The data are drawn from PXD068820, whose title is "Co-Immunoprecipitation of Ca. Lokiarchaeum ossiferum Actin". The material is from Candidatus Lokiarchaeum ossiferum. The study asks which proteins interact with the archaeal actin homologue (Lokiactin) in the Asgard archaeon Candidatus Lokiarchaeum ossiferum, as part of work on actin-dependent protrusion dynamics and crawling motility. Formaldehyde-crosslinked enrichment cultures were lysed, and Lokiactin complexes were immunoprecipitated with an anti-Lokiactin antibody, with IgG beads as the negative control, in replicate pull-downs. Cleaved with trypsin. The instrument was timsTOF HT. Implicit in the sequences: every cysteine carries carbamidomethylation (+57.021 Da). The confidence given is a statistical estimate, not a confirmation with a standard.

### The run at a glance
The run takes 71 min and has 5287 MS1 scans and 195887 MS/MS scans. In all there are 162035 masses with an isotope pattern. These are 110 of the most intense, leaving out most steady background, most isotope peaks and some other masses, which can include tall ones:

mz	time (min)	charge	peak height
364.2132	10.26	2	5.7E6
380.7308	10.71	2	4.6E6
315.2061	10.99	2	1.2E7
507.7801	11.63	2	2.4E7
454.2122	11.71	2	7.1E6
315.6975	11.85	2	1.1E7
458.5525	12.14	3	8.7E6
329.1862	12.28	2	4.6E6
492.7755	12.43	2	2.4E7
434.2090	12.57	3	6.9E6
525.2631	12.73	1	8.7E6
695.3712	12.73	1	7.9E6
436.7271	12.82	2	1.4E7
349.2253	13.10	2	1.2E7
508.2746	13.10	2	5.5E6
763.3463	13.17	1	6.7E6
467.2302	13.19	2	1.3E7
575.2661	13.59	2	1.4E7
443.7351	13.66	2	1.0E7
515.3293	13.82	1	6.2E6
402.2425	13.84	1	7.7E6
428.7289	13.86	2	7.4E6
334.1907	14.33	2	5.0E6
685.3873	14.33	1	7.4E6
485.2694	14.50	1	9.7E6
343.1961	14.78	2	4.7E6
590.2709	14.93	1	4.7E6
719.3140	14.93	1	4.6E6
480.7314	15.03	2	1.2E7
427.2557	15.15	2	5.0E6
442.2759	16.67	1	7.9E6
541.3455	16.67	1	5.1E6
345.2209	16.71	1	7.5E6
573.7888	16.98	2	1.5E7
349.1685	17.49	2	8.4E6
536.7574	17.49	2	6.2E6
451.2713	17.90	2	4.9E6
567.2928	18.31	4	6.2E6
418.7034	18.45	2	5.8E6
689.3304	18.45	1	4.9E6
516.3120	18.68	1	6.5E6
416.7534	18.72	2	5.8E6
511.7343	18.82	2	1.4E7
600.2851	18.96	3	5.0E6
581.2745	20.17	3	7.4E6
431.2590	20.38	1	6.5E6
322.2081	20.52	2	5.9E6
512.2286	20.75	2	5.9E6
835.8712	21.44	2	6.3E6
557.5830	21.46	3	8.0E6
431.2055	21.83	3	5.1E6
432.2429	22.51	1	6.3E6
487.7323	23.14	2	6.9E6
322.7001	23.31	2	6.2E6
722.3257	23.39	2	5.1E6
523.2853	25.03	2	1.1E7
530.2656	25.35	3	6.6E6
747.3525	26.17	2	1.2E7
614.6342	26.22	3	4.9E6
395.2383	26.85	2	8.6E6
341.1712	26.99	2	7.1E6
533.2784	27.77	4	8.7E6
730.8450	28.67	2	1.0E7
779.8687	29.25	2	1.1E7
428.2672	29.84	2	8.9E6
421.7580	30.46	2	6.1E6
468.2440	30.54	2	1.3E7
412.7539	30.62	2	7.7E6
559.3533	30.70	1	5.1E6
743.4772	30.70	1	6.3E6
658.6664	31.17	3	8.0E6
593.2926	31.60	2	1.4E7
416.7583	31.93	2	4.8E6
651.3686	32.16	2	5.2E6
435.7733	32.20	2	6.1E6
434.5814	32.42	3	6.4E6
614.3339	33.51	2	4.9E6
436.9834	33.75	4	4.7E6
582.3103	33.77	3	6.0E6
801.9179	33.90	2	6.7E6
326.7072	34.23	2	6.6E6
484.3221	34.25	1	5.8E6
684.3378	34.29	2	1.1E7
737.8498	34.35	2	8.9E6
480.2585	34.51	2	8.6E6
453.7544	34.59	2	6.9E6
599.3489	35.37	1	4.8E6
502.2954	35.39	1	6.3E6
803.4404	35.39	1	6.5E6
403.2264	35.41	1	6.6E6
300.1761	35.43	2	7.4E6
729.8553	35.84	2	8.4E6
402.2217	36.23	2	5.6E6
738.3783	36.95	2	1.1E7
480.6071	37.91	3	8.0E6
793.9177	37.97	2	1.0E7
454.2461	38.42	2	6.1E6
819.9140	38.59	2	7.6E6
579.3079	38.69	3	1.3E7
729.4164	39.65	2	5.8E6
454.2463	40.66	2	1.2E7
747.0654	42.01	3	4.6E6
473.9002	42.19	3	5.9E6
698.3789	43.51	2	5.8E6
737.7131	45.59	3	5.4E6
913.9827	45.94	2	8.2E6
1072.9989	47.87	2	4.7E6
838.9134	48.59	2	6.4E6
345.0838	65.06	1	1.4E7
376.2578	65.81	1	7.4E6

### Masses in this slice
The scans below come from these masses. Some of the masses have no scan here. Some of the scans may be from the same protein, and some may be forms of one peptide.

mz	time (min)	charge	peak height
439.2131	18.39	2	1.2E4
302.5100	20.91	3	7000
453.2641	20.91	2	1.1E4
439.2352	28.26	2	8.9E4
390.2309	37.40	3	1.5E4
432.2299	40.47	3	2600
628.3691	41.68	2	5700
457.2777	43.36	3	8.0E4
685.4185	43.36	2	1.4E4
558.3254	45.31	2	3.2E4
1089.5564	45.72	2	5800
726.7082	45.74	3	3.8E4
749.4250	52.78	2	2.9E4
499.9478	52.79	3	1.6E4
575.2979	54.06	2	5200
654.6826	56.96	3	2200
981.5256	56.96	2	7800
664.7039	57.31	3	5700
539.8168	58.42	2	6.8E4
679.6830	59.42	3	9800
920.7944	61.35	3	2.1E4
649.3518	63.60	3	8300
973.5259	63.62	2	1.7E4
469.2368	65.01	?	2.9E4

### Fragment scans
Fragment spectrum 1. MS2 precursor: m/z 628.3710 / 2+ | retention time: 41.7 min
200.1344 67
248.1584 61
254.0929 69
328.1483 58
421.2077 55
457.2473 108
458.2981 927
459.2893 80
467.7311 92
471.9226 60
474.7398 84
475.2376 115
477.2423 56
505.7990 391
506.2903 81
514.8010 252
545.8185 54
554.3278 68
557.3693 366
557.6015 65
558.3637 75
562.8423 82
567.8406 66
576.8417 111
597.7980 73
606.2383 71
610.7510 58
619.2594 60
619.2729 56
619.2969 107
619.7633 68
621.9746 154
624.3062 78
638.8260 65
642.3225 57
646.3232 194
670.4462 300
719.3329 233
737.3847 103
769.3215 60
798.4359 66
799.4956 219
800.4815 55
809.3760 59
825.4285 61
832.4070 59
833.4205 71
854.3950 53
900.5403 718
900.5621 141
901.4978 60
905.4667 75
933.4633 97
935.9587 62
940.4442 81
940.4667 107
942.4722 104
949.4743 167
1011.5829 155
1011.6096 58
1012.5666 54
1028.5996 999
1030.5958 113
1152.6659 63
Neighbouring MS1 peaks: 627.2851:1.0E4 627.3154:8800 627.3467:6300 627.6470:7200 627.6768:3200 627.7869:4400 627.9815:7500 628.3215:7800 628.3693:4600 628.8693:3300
Assigned peaks:
- 1028.5996: y_9+
- 458.2981: y_4+
- 900.5403: y_8+
- 505.7990: y_9-H2O++
- 557.3693: y_5+
- 670.4462: y_6+
- 514.8010: y_9++
- 799.4956: y_7+
- 1011.5829: y_9-NH3+
- 457.2473: b_4+
- 562.8423: y_10-NH3++
- 506.2903: y_9-NH3++
- 798.4359: b_7+
- 248.1584: y_2+
Best candidate: NIQTEIVPLTK
Confidence in the match: confident
From: Glycine dehydrogenase (Decarboxylating) subunit 1 (NEF87_002432, A0ABY6HUW3)

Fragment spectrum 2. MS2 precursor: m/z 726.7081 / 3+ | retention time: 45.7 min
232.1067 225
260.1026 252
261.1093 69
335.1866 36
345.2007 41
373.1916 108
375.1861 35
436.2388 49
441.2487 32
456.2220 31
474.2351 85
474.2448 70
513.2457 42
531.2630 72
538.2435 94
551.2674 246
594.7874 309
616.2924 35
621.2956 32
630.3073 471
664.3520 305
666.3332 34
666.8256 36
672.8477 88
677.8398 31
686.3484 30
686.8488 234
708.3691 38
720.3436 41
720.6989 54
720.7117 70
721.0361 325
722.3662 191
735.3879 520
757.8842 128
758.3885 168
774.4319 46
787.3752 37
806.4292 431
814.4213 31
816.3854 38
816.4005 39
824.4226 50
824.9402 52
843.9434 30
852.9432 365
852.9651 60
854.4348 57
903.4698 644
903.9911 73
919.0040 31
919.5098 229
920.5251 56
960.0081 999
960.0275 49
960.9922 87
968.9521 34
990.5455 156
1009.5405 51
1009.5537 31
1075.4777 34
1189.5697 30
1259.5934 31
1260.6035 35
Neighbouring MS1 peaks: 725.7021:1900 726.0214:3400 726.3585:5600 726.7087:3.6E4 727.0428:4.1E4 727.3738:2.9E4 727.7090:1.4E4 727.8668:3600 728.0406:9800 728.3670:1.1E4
Assigned peaks:
- 960.0081: y_19++
- 903.4698: y_18++
- 735.3879: y_7+
- 630.3073: b_12++
- 806.4292: y_8+
- 852.9432: y_17++
- 721.0361: precursor-NH3+++
- 594.7874: b_11++
- 664.3520: y_6+
- 260.1026: b_2+
- 551.2674: y_5+
- 686.8488: b_13++
- 919.5098: y_9+
- 722.3662: b_14++
- 758.3885: b_15++ M+1
- 990.5455: y_10+
- 757.8842: b_15++
- 373.1916: b_3+
- 538.2435: b_10++
- 474.2351: b_4+
- 531.2630: b_5+
- 720.6989: precursor-H2O+++
- 1009.5405: y_20++
- 824.4226: y_16++
- 436.2388: y_4+
- 513.2457: b_5-H2O+
- 345.2007: a_3+
- 335.1866: y_3+
- 1260.6035: b_12+ M+1
- 1075.4777: b_10+
- 621.2956: b_12-H2O++
- 456.2220: b_4-H2O+
- 677.8398: b_13-H2O++
- 814.4213: b_16++
- 1259.5934: b_12+
- 843.9434: y_17-H2O++
Best candidate: CVITGGDRTDIALAALDTSTK
Confidence in the match: confident
From: DRTGG domain-containing protein (NEF87_001704, A0ABY6HSH7)

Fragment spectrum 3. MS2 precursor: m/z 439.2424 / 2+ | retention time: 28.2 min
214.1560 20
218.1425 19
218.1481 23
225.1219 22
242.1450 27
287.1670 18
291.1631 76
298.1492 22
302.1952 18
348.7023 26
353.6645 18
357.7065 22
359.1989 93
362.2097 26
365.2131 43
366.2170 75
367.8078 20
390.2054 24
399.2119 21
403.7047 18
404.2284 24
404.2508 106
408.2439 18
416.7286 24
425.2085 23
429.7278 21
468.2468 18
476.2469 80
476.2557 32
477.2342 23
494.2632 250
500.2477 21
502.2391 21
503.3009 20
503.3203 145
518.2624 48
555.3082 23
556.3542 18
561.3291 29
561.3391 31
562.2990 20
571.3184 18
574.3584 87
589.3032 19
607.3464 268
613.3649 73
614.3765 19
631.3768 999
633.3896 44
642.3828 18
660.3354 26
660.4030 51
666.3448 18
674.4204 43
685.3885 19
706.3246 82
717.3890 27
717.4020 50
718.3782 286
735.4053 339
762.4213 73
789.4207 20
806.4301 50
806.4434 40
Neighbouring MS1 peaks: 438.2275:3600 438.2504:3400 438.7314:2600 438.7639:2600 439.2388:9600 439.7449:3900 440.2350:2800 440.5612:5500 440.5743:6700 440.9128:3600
Assigned peaks:
- 735.4053: y_6+
- 718.3782: y_6-NH3+
- 607.3464: y_5+
- 494.2632: y_4+
- 359.1989: y_6-H2O++
- 476.2469: y_4-H2O+
- 366.2170: b_4-H2O+
- 518.2624: int(QIEF)
- 806.4434: y_7+
- 717.3890: y_6-H2O+
- 660.3354: b_6+
- 390.2054: int(IEF)
- 477.2342: y_4-NH3+
- 218.1481: y_2+
- 789.4207: y_7-NH3+
Best candidate: AAQIEFAK
Confidence in the match: confident
From: LL-diaminopimelate aminotransferase (NEF87_000606, A0ABY6HLD2)

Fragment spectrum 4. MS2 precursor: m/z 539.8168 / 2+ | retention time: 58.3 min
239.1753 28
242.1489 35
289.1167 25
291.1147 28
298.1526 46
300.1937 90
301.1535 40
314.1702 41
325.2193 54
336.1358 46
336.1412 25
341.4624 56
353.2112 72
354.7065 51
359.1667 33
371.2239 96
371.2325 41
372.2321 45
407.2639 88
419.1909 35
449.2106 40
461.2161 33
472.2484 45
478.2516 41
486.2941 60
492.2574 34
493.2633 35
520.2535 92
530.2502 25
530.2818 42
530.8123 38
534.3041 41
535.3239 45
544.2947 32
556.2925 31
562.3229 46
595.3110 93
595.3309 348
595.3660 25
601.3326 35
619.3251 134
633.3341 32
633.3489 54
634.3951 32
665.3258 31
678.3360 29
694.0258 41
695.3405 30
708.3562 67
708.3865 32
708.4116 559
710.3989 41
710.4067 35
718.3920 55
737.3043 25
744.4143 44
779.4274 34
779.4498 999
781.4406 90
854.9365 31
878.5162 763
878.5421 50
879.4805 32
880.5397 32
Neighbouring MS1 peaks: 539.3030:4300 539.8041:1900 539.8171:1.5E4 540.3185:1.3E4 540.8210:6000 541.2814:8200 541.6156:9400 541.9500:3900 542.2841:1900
Assigned peaks:
- 779.4498: y_7+
- 878.5162: y_8+
- 708.4116: y_6+
- 595.3309: y_5+
- 300.1937: b_3+
- 407.2639: y_3+
- 354.7065: y_6++
- 336.1358: int(GMF)
- 371.2325: b_4+
- 530.8123: precursor-H2O++
- 242.1489: int(AIG)
Best candidate: SIVAIGMFLK
Confidence in the match: confident
From: DRTGG domain-containing protein (NEF87_001704, A0ABY6HSH7)

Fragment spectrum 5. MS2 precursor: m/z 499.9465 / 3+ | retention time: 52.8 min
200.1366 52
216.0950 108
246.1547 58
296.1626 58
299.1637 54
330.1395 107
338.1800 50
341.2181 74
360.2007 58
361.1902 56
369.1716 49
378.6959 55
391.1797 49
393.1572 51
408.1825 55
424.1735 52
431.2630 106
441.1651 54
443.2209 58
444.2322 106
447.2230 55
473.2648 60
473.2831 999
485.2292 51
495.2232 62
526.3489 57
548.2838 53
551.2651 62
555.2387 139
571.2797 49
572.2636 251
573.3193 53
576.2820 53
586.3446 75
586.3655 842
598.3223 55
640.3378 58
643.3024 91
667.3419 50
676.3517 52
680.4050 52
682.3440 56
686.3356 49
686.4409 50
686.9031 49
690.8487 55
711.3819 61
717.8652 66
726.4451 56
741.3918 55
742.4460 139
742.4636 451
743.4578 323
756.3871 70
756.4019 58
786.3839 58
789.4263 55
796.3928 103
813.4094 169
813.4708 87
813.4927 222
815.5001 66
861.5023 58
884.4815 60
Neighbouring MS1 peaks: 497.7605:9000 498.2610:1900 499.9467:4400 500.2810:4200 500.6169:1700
Assigned peaks:
- 473.2831: y_4+
- 586.3655: y_5+
- 742.4636: y_7+
- 572.2636: b_5+
- 813.4927: y_8+
- 813.4094: b_8+
- 555.2387: b_5-NH3+
- 216.0950: b_2+
- 330.1395: b_3+
- 796.3928: b_8-NH3+
- 341.2181: int(ILN)
- 756.3871: b_7+
- 246.1547: y_2+
- 443.2209: b_4+
- 360.2007: y_3+
- 667.3419: b_6-H2O+
Best candidate: SQNLEIAGVILNAR
Confidence in the match: confident
From: DRTGG domain-containing protein (NEF87_001704, A0ABY6HSH7)

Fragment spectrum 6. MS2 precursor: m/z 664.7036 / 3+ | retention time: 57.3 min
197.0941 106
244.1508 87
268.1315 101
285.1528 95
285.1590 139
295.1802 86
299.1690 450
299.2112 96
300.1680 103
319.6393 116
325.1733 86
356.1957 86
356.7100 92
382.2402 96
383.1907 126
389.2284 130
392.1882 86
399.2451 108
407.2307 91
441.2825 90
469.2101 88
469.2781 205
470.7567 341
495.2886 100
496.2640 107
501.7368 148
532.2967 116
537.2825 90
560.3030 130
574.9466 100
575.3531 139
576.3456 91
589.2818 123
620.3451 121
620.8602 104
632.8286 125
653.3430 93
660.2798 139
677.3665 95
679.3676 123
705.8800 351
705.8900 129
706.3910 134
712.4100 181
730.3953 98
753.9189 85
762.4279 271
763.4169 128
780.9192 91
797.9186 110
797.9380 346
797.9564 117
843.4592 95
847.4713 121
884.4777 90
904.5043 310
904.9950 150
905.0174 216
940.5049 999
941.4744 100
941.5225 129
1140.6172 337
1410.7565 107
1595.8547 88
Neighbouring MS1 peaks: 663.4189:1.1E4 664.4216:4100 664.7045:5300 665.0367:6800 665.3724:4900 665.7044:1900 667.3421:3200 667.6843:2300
Assigned peaks:
- 940.5049: y_8+
- 299.1690: b_3+
- 705.8800: y_13++
- 797.9380: y_15++
- 470.7567: y_8++
- 1140.6172: y_10+
- 904.5043: y_17++
- 762.4279: y_14++
- 469.2781: b_5+
- 712.4100: y_6+
- 575.3531: y_5+
- 620.3451: y_11++
- 847.4713: y_16++
- 1410.7565: y_13+
- 285.1528: int(NVA)
- 677.3665: y_12++
- 843.4592: y_7+
- 356.7100: y_6++
- 441.2825: a_5+
- 753.9189: y_14-NH3++
Best candidate: AINVAIGNVSLPMHPALFK
Confidence in the match: confident
From: LL-diaminopimelate aminotransferase (NEF87_000606, A0ABY6HLD2)

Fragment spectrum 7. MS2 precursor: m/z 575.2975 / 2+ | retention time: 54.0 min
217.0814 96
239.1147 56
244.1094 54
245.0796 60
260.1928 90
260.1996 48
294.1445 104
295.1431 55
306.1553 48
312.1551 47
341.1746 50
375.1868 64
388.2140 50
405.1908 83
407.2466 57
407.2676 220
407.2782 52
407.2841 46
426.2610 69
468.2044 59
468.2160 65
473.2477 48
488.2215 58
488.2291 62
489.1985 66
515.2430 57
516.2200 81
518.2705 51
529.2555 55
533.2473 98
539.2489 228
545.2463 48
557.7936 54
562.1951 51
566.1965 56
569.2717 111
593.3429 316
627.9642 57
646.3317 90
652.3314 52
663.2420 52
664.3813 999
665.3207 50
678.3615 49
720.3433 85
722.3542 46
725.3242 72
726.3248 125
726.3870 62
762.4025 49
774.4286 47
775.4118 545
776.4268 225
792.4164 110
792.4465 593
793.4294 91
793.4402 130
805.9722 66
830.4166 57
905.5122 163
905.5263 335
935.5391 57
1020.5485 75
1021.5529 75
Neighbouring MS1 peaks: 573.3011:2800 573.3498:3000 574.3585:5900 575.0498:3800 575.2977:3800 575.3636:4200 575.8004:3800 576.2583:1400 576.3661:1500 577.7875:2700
Assigned peaks:
- 664.3813: y_5+
- 792.4465: y_6+
- 775.4118: y_6-NH3+
- 905.5263: y_7+
- 593.3429: y_4+
- 539.2489: b_5-H2O+
- 407.2676: y_3+
- 217.0814: a_2+
- 405.1908: int(AWF)
- 1020.5485: y_8+
- 1021.5529: y_8+ M+1
- 725.3242: b_6-H2O+
- 245.0796: b_2+
- 468.2044: b_4-H2O+
- 388.2140: y_6-NH3++
- 260.1996: y_2+
Best candidate: EDLQAWFLK
Confidence in the match: confident
From: LL-diaminopimelate aminotransferase (NEF87_000606, A0ABY6HLD2)

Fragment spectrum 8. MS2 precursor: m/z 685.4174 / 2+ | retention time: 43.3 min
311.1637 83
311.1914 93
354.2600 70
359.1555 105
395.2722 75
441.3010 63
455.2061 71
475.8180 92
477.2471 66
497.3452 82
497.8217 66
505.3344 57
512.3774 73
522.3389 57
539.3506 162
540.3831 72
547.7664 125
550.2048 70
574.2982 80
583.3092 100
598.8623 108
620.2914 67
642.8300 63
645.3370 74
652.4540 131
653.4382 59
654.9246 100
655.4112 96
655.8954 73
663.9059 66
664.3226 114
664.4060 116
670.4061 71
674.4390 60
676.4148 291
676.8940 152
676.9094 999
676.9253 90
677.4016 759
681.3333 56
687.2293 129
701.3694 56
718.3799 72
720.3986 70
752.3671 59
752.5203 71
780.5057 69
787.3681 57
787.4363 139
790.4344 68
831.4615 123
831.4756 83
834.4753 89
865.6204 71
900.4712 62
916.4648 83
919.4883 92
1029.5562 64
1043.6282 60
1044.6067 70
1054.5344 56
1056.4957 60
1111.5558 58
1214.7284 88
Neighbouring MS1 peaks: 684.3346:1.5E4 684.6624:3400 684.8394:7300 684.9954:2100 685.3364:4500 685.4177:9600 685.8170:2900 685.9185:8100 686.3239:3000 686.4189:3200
Assigned peaks:
- 676.9094: precursor-NH3++
- 676.4148: precursor-H2O++
- 652.4540: b_6+
- 831.4615: y_8+
- 598.8623: y_12-NH3++
- 718.3799: y_7+
- 780.5057: b_8+
- 497.8217: b_10++
- 477.2471: y_4+
- 1043.6282: y_10+
- 522.3389: b_5-NH3+
- 701.3694: y_7-NH3+
Best candidate: RGIIVIGALTNSR
Confidence in the match: confident
From: DRTGG domain-containing protein (NEF87_001704, A0ABY6HSH7)

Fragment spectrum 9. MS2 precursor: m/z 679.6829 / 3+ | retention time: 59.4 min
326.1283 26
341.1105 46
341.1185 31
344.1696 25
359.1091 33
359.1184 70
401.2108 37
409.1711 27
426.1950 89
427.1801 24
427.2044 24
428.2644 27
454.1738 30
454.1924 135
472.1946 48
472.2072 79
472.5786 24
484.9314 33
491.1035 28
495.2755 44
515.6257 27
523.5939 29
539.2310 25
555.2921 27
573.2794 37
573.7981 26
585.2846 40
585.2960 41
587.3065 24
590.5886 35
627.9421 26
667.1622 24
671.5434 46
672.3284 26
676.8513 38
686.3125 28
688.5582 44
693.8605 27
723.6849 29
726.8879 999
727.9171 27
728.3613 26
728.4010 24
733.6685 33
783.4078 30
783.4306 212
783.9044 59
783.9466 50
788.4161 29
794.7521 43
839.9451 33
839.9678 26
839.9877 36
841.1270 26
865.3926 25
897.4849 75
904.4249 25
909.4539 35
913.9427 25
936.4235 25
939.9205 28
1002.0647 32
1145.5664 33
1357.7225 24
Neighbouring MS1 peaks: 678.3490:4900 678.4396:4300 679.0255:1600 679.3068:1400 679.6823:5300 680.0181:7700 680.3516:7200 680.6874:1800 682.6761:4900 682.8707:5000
Assigned peaks:
- 726.8879: y_12++
- 783.4306: y_13++
- 454.1924: b_4-H2O+
- 472.2072: b_4+
- 897.4849: y_15++
- 359.1184: b_3+
- 341.1105: b_3-H2O+
- 585.2846: b_5+
- 401.2108: y_3+
- 573.2794: y_9++
- 1145.5664: y_9+
- 839.9678: y_14++
Best candidate: ENDILPPLPLSHYFPER
Confidence in the match: fairly confident
From: Glycine dehydrogenase (Decarboxylating) subunit 1 (NEF87_002432, A0ABY6HUW3)

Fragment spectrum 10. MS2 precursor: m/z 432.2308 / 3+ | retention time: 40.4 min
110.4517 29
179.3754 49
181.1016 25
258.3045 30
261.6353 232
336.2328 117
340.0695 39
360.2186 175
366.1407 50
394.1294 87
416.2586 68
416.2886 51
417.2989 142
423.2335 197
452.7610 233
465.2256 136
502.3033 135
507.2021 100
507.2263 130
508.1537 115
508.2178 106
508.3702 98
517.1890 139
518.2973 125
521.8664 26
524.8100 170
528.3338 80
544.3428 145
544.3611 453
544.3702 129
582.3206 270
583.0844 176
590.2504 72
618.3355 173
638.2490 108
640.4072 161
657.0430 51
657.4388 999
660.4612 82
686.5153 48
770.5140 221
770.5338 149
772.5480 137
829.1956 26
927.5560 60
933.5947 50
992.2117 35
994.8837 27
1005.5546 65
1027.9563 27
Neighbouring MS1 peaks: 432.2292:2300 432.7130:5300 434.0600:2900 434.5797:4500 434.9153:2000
Assigned peaks:
- 657.4388: y_5+
- 544.3611: y_4+
- 582.3206: y_9++
- 524.8100: y_8++
- 640.4072: y_5-NH3+
- 770.5338: y_6+
- 518.2973: int(YILQ)
- 638.2490: b_5+
- 933.5947: y_7+
Best candidate: MDDYILQLRK
Confidence in the match: confident
From: Serine/threonine specific protein phosphatases domain-containing protein (NEF87_004447, A0ABY6HZ64)

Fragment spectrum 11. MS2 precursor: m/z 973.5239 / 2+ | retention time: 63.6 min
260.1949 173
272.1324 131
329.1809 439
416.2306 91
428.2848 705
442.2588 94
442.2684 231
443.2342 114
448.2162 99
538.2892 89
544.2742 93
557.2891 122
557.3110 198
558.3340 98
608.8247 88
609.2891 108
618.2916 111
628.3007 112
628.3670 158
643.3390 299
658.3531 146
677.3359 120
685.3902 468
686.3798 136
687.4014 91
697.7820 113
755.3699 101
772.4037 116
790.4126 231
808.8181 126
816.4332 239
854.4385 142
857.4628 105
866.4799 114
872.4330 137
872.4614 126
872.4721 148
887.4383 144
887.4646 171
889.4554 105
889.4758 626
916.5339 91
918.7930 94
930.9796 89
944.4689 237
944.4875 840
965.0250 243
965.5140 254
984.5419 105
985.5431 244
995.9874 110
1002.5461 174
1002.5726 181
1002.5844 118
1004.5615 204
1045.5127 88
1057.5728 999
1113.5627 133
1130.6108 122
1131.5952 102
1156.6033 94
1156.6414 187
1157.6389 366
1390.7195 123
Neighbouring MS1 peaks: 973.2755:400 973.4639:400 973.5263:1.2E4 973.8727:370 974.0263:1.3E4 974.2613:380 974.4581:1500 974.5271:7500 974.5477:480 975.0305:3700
Assigned peaks:
- 1057.5728: y_11+
- 944.4875: y_10+
- 428.2848: y_4+
- 889.4758: b_8+
- 685.3902: y_7+
- 329.1809: b_3+
- 643.3390: b_6+
- 985.5431: b_9-NH3+
- 965.0250: precursor-NH3++
- 816.4332: y_8+
- 442.2684: b_4+
- 790.4126: b_7+
- 1156.6414: y_12+
- 1002.5726: b_9+
- 260.1949: y_2+
- 887.4646: y_9+
- 628.3670: y_6+
- 872.4614: b_8-NH3+
- 1390.7195: y_14+
- 1130.6108: b_11+
- 772.4037: b_7-H2O+
- 857.4628: y_17-NH3++
- 984.5419: b_9-H2O+
- 448.2162: int(NSFV)
- 538.2892: b_5-H2O+
Best candidate: NTLINSFVIGAMGAEPALK
Confidence in the match: confident
From: DRTGG domain-containing protein (NEF87_001704, A0ABY6HSH7)

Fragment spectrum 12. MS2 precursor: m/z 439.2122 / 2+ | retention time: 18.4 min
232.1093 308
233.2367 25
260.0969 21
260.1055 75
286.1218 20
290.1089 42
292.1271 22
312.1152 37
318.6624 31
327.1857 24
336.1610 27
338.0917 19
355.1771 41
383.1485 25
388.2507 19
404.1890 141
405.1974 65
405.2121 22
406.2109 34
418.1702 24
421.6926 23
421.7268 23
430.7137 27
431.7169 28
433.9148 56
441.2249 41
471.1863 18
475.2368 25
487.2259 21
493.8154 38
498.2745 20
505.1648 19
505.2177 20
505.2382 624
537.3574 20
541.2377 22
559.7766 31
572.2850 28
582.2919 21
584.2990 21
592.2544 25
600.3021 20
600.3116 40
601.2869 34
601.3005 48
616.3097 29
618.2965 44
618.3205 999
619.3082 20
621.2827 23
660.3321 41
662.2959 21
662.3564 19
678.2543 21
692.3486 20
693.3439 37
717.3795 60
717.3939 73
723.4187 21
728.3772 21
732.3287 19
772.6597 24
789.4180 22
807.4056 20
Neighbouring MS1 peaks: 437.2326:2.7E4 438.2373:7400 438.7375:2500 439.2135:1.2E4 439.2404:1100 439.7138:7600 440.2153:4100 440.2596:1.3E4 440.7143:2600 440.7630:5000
Assigned peaks:
- 618.3205: y_6+
- 505.2382: y_5+
- 232.1093: a_2+
- 404.1890: y_4+
- 260.1055: b_2+
- 717.3939: y_7+
- 601.3005: y_6-NH3+
- 355.1771: b_3-H2O+
- 600.3116: y_6-H2O+
- 487.2259: y_5-H2O+
Best candidate: CVITGGDR
Confidence in the match: confident
From: DRTGG domain-containing protein (NEF87_001704, A0ABY6HSH7)

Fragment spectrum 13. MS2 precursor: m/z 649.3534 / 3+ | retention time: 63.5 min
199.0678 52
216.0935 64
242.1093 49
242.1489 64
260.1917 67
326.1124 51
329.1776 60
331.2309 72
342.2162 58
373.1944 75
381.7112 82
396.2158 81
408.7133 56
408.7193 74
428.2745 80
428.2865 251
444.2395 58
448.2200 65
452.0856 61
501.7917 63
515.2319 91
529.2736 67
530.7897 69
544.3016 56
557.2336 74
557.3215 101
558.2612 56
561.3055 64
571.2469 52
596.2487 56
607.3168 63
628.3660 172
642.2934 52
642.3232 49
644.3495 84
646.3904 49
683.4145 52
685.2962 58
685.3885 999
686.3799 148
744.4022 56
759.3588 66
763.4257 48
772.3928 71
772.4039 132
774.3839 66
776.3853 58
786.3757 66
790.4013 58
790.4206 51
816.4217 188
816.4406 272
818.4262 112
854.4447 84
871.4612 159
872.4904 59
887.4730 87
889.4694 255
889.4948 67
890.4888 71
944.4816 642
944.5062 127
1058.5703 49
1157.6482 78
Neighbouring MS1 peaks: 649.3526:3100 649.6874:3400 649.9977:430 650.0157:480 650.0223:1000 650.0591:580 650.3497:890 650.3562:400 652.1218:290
The same neutral mass as scan 11, in a different charge state and at about the same time. The peaks in common include that scan's b_8+, y_2+, y_4+, y_6+, y_7+, y_8+, y_9+ and y_10+.
Assigned peaks:
- 685.3885: y_7+
- 944.4816: y_10+
- 889.4694: b_8+
- 428.2865: y_4+
- 816.4217: y_8+
- 628.3660: y_6+
- 871.4612: b_8-H2O+
- 772.4039: b_7-H2O+
- 557.3215: y_5+
- 887.4730: y_9+
- 408.7193: y_8++
- 331.2309: y_3+
- 260.1917: y_2+
- 216.0935: b_2+
- 242.1489: int(IGA)
- 329.1776: b_3+
- 444.2395: y_9++
- 790.4013: b_7+
- 199.0678: b_2-NH3+
Best candidate: NTLINSFVIGAMGAEPALK
Confidence in the match: confident
From: DRTGG domain-containing protein (NEF87_001704, A0ABY6HSH7)

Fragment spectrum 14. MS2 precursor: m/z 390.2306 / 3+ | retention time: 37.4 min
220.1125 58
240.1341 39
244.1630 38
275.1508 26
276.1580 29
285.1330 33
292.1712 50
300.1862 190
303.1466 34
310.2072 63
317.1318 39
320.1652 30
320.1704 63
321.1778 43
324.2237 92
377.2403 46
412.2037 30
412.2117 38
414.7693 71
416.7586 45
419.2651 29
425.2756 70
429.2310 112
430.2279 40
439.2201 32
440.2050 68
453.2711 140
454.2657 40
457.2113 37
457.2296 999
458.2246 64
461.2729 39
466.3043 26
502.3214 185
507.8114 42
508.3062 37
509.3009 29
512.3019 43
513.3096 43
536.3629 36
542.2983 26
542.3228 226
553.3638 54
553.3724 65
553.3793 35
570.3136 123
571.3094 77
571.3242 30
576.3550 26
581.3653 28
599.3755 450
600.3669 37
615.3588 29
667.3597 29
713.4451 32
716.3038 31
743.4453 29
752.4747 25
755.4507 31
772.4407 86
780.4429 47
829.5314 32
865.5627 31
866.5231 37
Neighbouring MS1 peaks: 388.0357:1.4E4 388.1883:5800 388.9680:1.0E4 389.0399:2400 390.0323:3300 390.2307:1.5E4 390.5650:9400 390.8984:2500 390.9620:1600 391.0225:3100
Assigned peaks:
- 457.2296: b_3+
- 599.3755: y_5+
- 300.1862: y_5++
- 502.3214: y_4+
- 453.2711: int(PLLE)
- 570.3136: b_4+
- 429.2310: a_3+
- 440.2050: b_3-NH3+
- 320.1704: b_2+
- 220.1125: b_3-H2O++
- 292.1712: a_2+
- 780.4429: b_6+
- 303.1466: b_2-NH3+
- 439.2201: b_3-H2O+
- 276.1580: y_2+
- 667.3597: b_5+
- 581.3653: y_5-H2O+
Best candidate: RYHIPLLEK
Confidence in the match: confident
From: DRTGG domain-containing protein (NEF87_001704, A0ABY6HSH7)

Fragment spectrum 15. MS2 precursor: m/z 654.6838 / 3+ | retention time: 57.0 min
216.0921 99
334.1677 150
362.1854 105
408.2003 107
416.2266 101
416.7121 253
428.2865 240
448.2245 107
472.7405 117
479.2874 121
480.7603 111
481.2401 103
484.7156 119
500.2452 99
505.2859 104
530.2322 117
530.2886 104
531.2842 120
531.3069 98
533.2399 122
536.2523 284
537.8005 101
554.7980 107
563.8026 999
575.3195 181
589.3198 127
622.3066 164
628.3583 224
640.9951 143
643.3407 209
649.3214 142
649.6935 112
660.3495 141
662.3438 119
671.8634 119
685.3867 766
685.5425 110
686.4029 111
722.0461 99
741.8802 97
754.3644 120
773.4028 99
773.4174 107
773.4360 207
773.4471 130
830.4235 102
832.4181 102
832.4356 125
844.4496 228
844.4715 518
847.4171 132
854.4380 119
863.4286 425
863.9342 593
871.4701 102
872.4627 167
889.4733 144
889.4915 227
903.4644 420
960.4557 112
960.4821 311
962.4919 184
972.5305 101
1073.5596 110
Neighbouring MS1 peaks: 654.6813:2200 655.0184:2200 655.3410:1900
Relative to scan 13, the neutral mass is about 15.99 Da heavier. The peaks in common include that scan's b_8+, y_4+, y_6+ and y_7+. Shifted by that mass, divided by the ion's charge: that scan's y_8+ to 832.4181, y_8++ to 416.7121, y_9+ to 903.4644, y_10+ to 960.4821.
Assigned peaks:
- 685.3867: y_7+
- 903.4644: y_9+
- 960.4821: y_10+
- 416.7121: y_8++
- 428.2865: y_4+
- 628.3583: y_6+
- 643.3407: b_6+
- 872.4627: b_8-NH3+
- 889.4733: b_8+
- 660.3495: y_13++
- 1073.5596: y_11+
- 408.2003: y_8-NH3++
- 832.4181: y_8+
- 871.4701: b_8-H2O+
Best candidate: NTLINSFVIGAM[+15.9949]GAEPALK
Confidence in the match: fairly confident
From: DRTGG domain-containing protein (NEF87_001704, A0ABY6HSH7)

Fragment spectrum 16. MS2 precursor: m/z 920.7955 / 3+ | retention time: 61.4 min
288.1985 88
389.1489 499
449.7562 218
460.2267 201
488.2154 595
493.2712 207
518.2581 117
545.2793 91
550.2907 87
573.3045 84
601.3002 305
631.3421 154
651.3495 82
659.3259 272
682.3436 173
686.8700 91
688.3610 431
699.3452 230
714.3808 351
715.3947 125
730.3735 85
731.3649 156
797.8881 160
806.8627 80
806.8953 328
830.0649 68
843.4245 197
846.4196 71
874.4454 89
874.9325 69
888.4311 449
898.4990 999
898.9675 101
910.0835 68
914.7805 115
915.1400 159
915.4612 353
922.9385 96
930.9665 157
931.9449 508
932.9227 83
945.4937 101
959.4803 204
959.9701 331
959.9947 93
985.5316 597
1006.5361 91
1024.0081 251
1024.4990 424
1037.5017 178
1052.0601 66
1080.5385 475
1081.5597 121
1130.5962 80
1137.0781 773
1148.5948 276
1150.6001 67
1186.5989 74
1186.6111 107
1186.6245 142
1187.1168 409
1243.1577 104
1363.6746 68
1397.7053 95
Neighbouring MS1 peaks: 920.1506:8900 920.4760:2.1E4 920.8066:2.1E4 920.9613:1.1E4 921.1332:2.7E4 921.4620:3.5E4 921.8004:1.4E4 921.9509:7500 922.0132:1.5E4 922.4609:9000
Assigned peaks:
- 898.4990: y_8+
- 1137.0781: y_20++
- 985.5316: y_9+
- 488.2154: b_4+
- 931.9449: b_16++
- 389.1489: b_3+
- 1080.5385: y_19++
- 888.4311: b_15++
- 688.3610: y_6+
- 714.3808: b_6+
- 806.8953: b_14++
- 601.3002: b_5+
- 1148.5948: y_10+
- 1024.0081: y_18++
- 699.3452: b_12++
- 449.7562: y_8++
- 493.2712: y_9++
- 959.4803: y_17++
- 843.4245: b_7+
- 682.3436: y_12++
- 797.8881: b_14-H2O++
- 930.9665: y_16++
- 631.3421: y_5+
- 518.2581: y_4+
- 914.7805: precursor-H2O+++
- 1186.6111: y_21++
- 1243.1577: y_22++
- 922.9385: b_16-H2O++
- 1397.7053: b_12+
- 288.1985: y_2+
- 573.3045: a_5+
- 1130.5962: y_10-H2O+
- 1363.6746: y_12+
Best candidate: CDLVLIEGNHFVSQYSPIGLDDLR
Confidence in the match: confident
From: DRTGG domain-containing protein (NEF87_001704, A0ABY6HSH7)

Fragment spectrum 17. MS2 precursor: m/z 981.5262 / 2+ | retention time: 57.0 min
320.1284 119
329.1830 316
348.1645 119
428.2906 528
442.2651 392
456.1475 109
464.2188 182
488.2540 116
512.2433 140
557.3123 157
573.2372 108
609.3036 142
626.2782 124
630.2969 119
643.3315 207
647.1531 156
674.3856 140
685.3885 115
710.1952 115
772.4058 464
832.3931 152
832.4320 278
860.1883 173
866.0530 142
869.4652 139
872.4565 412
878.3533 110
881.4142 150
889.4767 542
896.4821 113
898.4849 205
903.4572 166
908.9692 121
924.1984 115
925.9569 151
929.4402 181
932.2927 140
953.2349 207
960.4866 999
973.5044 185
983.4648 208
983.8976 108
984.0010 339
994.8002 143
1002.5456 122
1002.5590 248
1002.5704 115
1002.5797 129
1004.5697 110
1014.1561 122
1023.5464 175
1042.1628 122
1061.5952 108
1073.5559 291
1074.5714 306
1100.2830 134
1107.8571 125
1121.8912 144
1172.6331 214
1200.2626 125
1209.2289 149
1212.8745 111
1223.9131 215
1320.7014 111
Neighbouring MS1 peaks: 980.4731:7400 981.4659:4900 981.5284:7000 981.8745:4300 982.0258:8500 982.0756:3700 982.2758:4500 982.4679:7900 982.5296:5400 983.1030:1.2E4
Same neutral mass as scan 15, in a different charge state and at about the same time. Shared peaks include that scan's b_6+, b_8+, y_4+, y_7+, y_8+, y_9+, y_10+ and y_11+.
Assigned peaks:
- 960.4866: y_10+
- 889.4767: b_8+
- 428.2906: y_4+
- 772.4058: b_7-H2O+
- 872.4565: b_8-NH3+
- 442.2651: b_4+
- 329.1830: b_3+
- 1073.5559: y_11+
- 832.4320: y_8+
- 1002.5590: b_9+
- 1172.6331: y_12+
- 643.3315: b_6+
- 903.4572: y_9+
- 685.3885: y_7+
- 896.4821: y_10-CH4SO+
Best candidate: NTLINSFVIGAM[+15.9949]GAEPALK
Confidence in the match: confident
From: DRTGG domain-containing protein (NEF87_001704, A0ABY6HSH7)

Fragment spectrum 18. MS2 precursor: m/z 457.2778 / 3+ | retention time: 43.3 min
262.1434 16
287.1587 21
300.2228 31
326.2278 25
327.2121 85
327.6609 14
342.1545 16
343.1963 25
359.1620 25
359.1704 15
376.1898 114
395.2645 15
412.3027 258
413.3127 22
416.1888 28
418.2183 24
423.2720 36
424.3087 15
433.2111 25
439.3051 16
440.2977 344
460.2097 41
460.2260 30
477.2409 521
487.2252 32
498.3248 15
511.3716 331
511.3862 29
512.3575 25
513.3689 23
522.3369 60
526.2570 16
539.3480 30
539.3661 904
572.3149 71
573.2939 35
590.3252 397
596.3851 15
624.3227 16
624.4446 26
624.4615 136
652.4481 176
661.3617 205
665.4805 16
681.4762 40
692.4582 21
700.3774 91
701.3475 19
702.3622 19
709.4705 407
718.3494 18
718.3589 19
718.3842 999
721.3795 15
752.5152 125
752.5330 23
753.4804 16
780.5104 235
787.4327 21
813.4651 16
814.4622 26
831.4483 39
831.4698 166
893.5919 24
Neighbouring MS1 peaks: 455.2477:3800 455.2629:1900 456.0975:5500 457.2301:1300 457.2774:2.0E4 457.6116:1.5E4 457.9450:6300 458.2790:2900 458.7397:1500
The same neutral mass as scan 8, in a different charge state and at about the same time. Recurring here: that scan's b_6+, b_8+, y_4+, y_7+ and y_8+.
Assigned peaks:
- 718.3842: y_7+
- 539.3661: b_5+
- 477.2409: y_4+
- 709.4705: b_7+
- 590.3252: y_5+
- 440.2977: b_4+
- 511.3716: a_5+
- 412.3027: a_4+
- 780.5104: b_8+
- 661.3617: y_6+
- 652.4481: b_6+
- 831.4698: y_8+
- 752.5152: a_8+
- 376.1898: y_3+
- 700.3774: y_7-H2O+
- 327.2121: b_3+
- 572.3149: y_5-H2O+
- 522.3369: b_5-NH3+
- 460.2097: y_4-NH3+
- 681.4762: a_7+
- 423.2720: b_4-NH3+
- 573.2939: y_5-NH3+
- 343.1963: int(GALT)
- 893.5919: b_9+
- 359.1704: y_3-NH3+
Best candidate: RGIIVIGALTNSR
Confidence in the match: confident
From: DRTGG domain-containing protein (NEF87_001704, A0ABY6HSH7)

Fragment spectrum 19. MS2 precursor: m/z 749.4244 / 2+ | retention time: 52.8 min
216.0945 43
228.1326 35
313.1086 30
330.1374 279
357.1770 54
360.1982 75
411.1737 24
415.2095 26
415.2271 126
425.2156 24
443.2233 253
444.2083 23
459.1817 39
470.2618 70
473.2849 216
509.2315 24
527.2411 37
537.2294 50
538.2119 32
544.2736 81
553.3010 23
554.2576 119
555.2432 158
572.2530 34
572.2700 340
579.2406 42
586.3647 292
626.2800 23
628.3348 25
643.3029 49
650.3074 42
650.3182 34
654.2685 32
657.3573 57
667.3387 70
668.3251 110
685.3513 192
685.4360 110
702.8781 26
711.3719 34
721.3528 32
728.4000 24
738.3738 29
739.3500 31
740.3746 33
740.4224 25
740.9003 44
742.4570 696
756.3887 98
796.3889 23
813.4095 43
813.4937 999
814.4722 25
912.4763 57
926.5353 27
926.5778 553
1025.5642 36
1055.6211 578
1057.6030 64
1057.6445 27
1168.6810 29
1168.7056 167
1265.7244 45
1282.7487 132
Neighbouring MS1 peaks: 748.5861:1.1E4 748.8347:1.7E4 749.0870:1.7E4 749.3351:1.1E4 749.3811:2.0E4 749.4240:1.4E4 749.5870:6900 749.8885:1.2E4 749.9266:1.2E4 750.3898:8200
The same neutral mass as scan 5, in a different charge state and at about the same time. Shared peaks include that scan's b_5+, b_7+, b_8+, y_3+, y_4+, y_5+, y_7+ and y_8+.
Assigned peaks:
- 813.4937: y_8+
- 742.4570: y_7+
- 1055.6211: y_10+
- 926.5778: y_9+
- 572.2700: b_5+
- 586.3647: y_5+
- 330.1374: b_3+
- 443.2233: b_4+
- 473.2849: y_4+
- 685.3513: b_6+
- 1168.7056: y_11+
- 555.2432: b_5-NH3+
- 1282.7487: y_12+
- 415.2271: a_4+
- 554.2576: b_5-H2O+
- 668.3251: b_6-NH3+
- 685.4360: y_6+
- 756.3887: b_7+
- 544.2736: a_5+
- 360.1982: y_3+
- 667.3387: b_6-H2O+
- 470.2618: int(NLEI)
- 657.3573: a_6+
- 912.4763: b_9+
- 357.1770: int(NLE)
- 1265.7244: y_12-NH3+
- 813.4095: b_8+
- 1025.5642: b_10+
- 228.1326: int(NL)
- 738.3738: b_7-H2O+
- 740.4224: precursor-H2O++
- 425.2156: b_4-H2O+
- 796.3889: b_8-NH3+
Best candidate: SQNLEIAGVILNAR
Confidence in the match: confident
From: DRTGG domain-containing protein (NEF87_001704, A0ABY6HSH7)

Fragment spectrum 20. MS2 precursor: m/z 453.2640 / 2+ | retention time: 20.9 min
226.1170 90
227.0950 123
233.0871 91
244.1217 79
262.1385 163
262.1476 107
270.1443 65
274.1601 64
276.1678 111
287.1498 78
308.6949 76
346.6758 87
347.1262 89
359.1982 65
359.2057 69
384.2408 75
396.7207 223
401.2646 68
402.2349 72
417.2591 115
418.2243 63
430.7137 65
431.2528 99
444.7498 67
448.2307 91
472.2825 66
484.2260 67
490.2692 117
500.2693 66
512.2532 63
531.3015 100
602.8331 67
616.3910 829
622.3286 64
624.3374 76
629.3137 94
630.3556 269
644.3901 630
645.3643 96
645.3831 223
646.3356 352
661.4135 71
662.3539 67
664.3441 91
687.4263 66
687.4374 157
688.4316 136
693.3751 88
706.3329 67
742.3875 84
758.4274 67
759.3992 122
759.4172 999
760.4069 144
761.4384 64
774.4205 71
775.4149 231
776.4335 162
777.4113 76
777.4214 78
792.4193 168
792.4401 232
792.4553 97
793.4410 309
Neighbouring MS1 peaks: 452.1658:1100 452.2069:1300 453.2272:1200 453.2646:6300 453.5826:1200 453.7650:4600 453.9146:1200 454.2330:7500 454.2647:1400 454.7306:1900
Assigned peaks:
- 759.4172: b_7+
- 616.3910: a_6+
- 644.3901: b_6+
- 792.4401: y_7+
- 775.4149: y_7-NH3+
- 396.7207: y_7++
- 262.1385: y_2+
- 417.2591: b_3+
- 531.3015: b_5+
- 645.3643: y_6+
- 742.3875: b_7-NH3+
- 774.4205: y_7-H2O+
- 444.7498: precursor-NH3++
Best candidate: IFRGGIDK
Confidence in the match: confident
From: DRTGG domain-containing protein (NEF87_001704, A0ABY6HSH7)

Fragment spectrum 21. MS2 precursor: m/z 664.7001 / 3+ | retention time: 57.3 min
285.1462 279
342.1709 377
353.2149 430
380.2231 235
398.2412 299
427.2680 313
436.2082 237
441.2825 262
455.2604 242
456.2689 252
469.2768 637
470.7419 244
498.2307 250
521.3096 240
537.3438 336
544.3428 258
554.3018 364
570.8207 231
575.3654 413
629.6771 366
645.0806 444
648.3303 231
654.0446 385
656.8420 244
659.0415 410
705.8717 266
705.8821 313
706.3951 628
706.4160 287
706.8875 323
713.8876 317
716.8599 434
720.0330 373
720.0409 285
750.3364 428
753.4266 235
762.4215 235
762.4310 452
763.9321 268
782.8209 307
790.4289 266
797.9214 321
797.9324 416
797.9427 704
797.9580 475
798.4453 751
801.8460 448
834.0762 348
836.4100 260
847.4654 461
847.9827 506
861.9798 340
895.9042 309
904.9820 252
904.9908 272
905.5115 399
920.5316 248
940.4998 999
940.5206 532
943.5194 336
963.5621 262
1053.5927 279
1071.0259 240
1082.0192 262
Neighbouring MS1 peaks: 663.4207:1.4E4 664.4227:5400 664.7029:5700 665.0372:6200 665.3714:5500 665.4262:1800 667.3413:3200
Same precursor as scan 6 and at about the same time. Recurring here: scan 6's b_5+, y_5+, y_8+, y_13++, y_14++, y_15++ and y_16++.
Assigned peaks:
- 940.4998: y_8+
- 798.4453: y_15++ M+1
- 797.9427: y_15++
- 469.2768: b_5+
- 847.4654: y_16++
- 575.3654: y_5+
- 659.0415: precursor-NH3+++
- 705.8821: y_13++
- 398.2412: b_4+
- 1053.5927: y_9+
- 441.2825: a_5+
- 380.2231: b_4-H2O+
- 753.4266: b_8+
- 762.4215: y_14++
- 570.8207: y_10++
Best candidate: AINVAIGNVSLPMHPALFK
Confidence in the match: fairly confident
From: LL-diaminopimelate aminotransferase (NEF87_000606, A0ABY6HLD2)

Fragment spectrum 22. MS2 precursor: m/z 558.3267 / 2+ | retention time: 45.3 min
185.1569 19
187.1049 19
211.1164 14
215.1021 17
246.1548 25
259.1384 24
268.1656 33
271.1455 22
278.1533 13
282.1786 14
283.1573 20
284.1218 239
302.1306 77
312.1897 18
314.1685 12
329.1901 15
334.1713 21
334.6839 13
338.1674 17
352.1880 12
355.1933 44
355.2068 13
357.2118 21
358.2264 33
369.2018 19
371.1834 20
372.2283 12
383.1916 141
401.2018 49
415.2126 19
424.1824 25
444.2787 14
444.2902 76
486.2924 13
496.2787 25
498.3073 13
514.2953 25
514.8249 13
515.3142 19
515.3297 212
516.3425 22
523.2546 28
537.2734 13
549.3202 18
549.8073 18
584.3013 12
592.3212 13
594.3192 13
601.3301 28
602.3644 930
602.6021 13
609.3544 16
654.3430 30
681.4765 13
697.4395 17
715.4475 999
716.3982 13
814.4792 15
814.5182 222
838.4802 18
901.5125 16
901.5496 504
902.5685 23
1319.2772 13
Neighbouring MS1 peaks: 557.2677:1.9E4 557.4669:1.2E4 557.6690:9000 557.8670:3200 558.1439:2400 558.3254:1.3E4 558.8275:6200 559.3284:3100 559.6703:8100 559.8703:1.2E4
Assigned peaks:
- 715.4475: y_7+
- 602.3644: y_6+
- 901.5496: y_9+
- 284.1218: b_3-H2O+
- 814.5182: y_8+
- 515.3297: y_5+
- 383.1916: b_4-H2O+
- 302.1306: b_3+
- 444.2902: y_4+
- 401.2018: b_4+
- 358.2264: y_7++
- 654.3430: b_7-H2O+
- 601.3301: b_6+
- 514.2953: b_5+
- 246.1548: y_2+
- 496.2787: b_5-H2O+
- 357.2118: int(SAVV)
- 187.1049: a_2+
- 549.3202: precursor-H2O++
- 549.8073: precursor-NH3++
- 215.1021: b_2+
- 697.4395: y_7-H2O+
- 498.3073: y_5-NH3+
- 486.2924: a_5+
Best candidate: DVSVISAVVAR
Confidence in the match: confident
From: DRTGG domain-containing protein (NEF87_001704, A0ABY6HSH7)

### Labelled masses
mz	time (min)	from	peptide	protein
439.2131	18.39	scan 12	CVITGGDR	DRTGG domain-containing protein (A0ABY6HSH7)
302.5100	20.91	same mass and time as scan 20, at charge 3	IFRGGIDK	DRTGG domain-containing protein (A0ABY6HSH7)
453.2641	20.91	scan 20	IFRGGIDK	DRTGG domain-containing protein (A0ABY6HSH7)
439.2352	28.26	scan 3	AAQIEFAK	LL-diaminopimelate aminotransferase (A0ABY6HLD2)
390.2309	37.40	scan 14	RYHIPLLEK	DRTGG domain-containing protein (A0ABY6HSH7)
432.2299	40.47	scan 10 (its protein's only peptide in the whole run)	MDDYILQLRK	Serine/threonine specific protein phosphatases domain-containing protein (A0ABY6HZ64) (rests on one peptide)
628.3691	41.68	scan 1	NIQTEIVPLTK	Glycine dehydrogenase (Decarboxylating) subunit 1 (A0ABY6HUW3)
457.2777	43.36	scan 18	RGIIVIGALTNSR	DRTGG domain-containing protein (A0ABY6HSH7)
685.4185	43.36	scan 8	RGIIVIGALTNSR	DRTGG domain-containing protein (A0ABY6HSH7)
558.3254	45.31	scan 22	DVSVISAVVAR	DRTGG domain-containing protein (A0ABY6HSH7)
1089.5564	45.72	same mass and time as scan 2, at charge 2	CVITGGDRTDIALAALDTSTK	DRTGG domain-containing protein (A0ABY6HSH7)
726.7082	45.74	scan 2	CVITGGDRTDIALAALDTSTK	DRTGG domain-containing protein (A0ABY6HSH7)
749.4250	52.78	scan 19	SQNLEIAGVILNAR	DRTGG domain-containing protein (A0ABY6HSH7)
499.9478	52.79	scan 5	SQNLEIAGVILNAR	DRTGG domain-containing protein (A0ABY6HSH7)
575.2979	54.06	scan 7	EDLQAWFLK	LL-diaminopimelate aminotransferase (A0ABY6HLD2)
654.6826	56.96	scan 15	NTLINSFVIGAM[+15.9949]GAEPALK	DRTGG domain-containing protein (A0ABY6HSH7)
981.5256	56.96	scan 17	NTLINSFVIGAM[+15.9949]GAEPALK	DRTGG domain-containing protein (A0ABY6HSH7)
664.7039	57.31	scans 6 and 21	AINVAIGNVSLPMHPALFK	LL-diaminopimelate aminotransferase (A0ABY6HLD2)
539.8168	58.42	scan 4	SIVAIGMFLK	DRTGG domain-containing protein (A0ABY6HSH7)
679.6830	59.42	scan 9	ENDILPPLPLSHYFPER	Glycine dehydrogenase (Decarboxylating) subunit 1 (A0ABY6HUW3)
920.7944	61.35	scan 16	CDLVLIEGNHFVSQYSPIGLDDLR	DRTGG domain-containing protein (A0ABY6HSH7)
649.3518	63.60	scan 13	NTLINSFVIGAMGAEPALK	DRTGG domain-containing protein (A0ABY6HSH7)
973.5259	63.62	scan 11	NTLINSFVIGAMGAEPALK	DRTGG domain-containing protein (A0ABY6HSH7)
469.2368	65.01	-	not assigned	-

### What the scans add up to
- Scans 1 and 9: 2 peptides of Glycine dehydrogenase (Decarboxylating) subunit 1 (NEF87_002432, A0ABY6HUW3). These scans cover residues 175-185 and 393-409 of its 438 residues.
- Scans 2, 4, 5, 8, 11, 12, 13, 14, 15, 16, 17, 18, 19, 20 and 22: 10 peptides of DRTGG domain-containing protein (NEF87_001704, A0ABY6HSH7). These scans cover residues 17-26, 55-65, 109-132, 165-178, 188-209 and 237-284 of its 352 residues.
- Scans 3, 6, 7 and 21: 3 peptides of LL-diaminopimelate aminotransferase (NEF87_000606, A0ABY6HLD2). These scans cover residues 31-38, 45-63 and 317-325 of its 448 residues.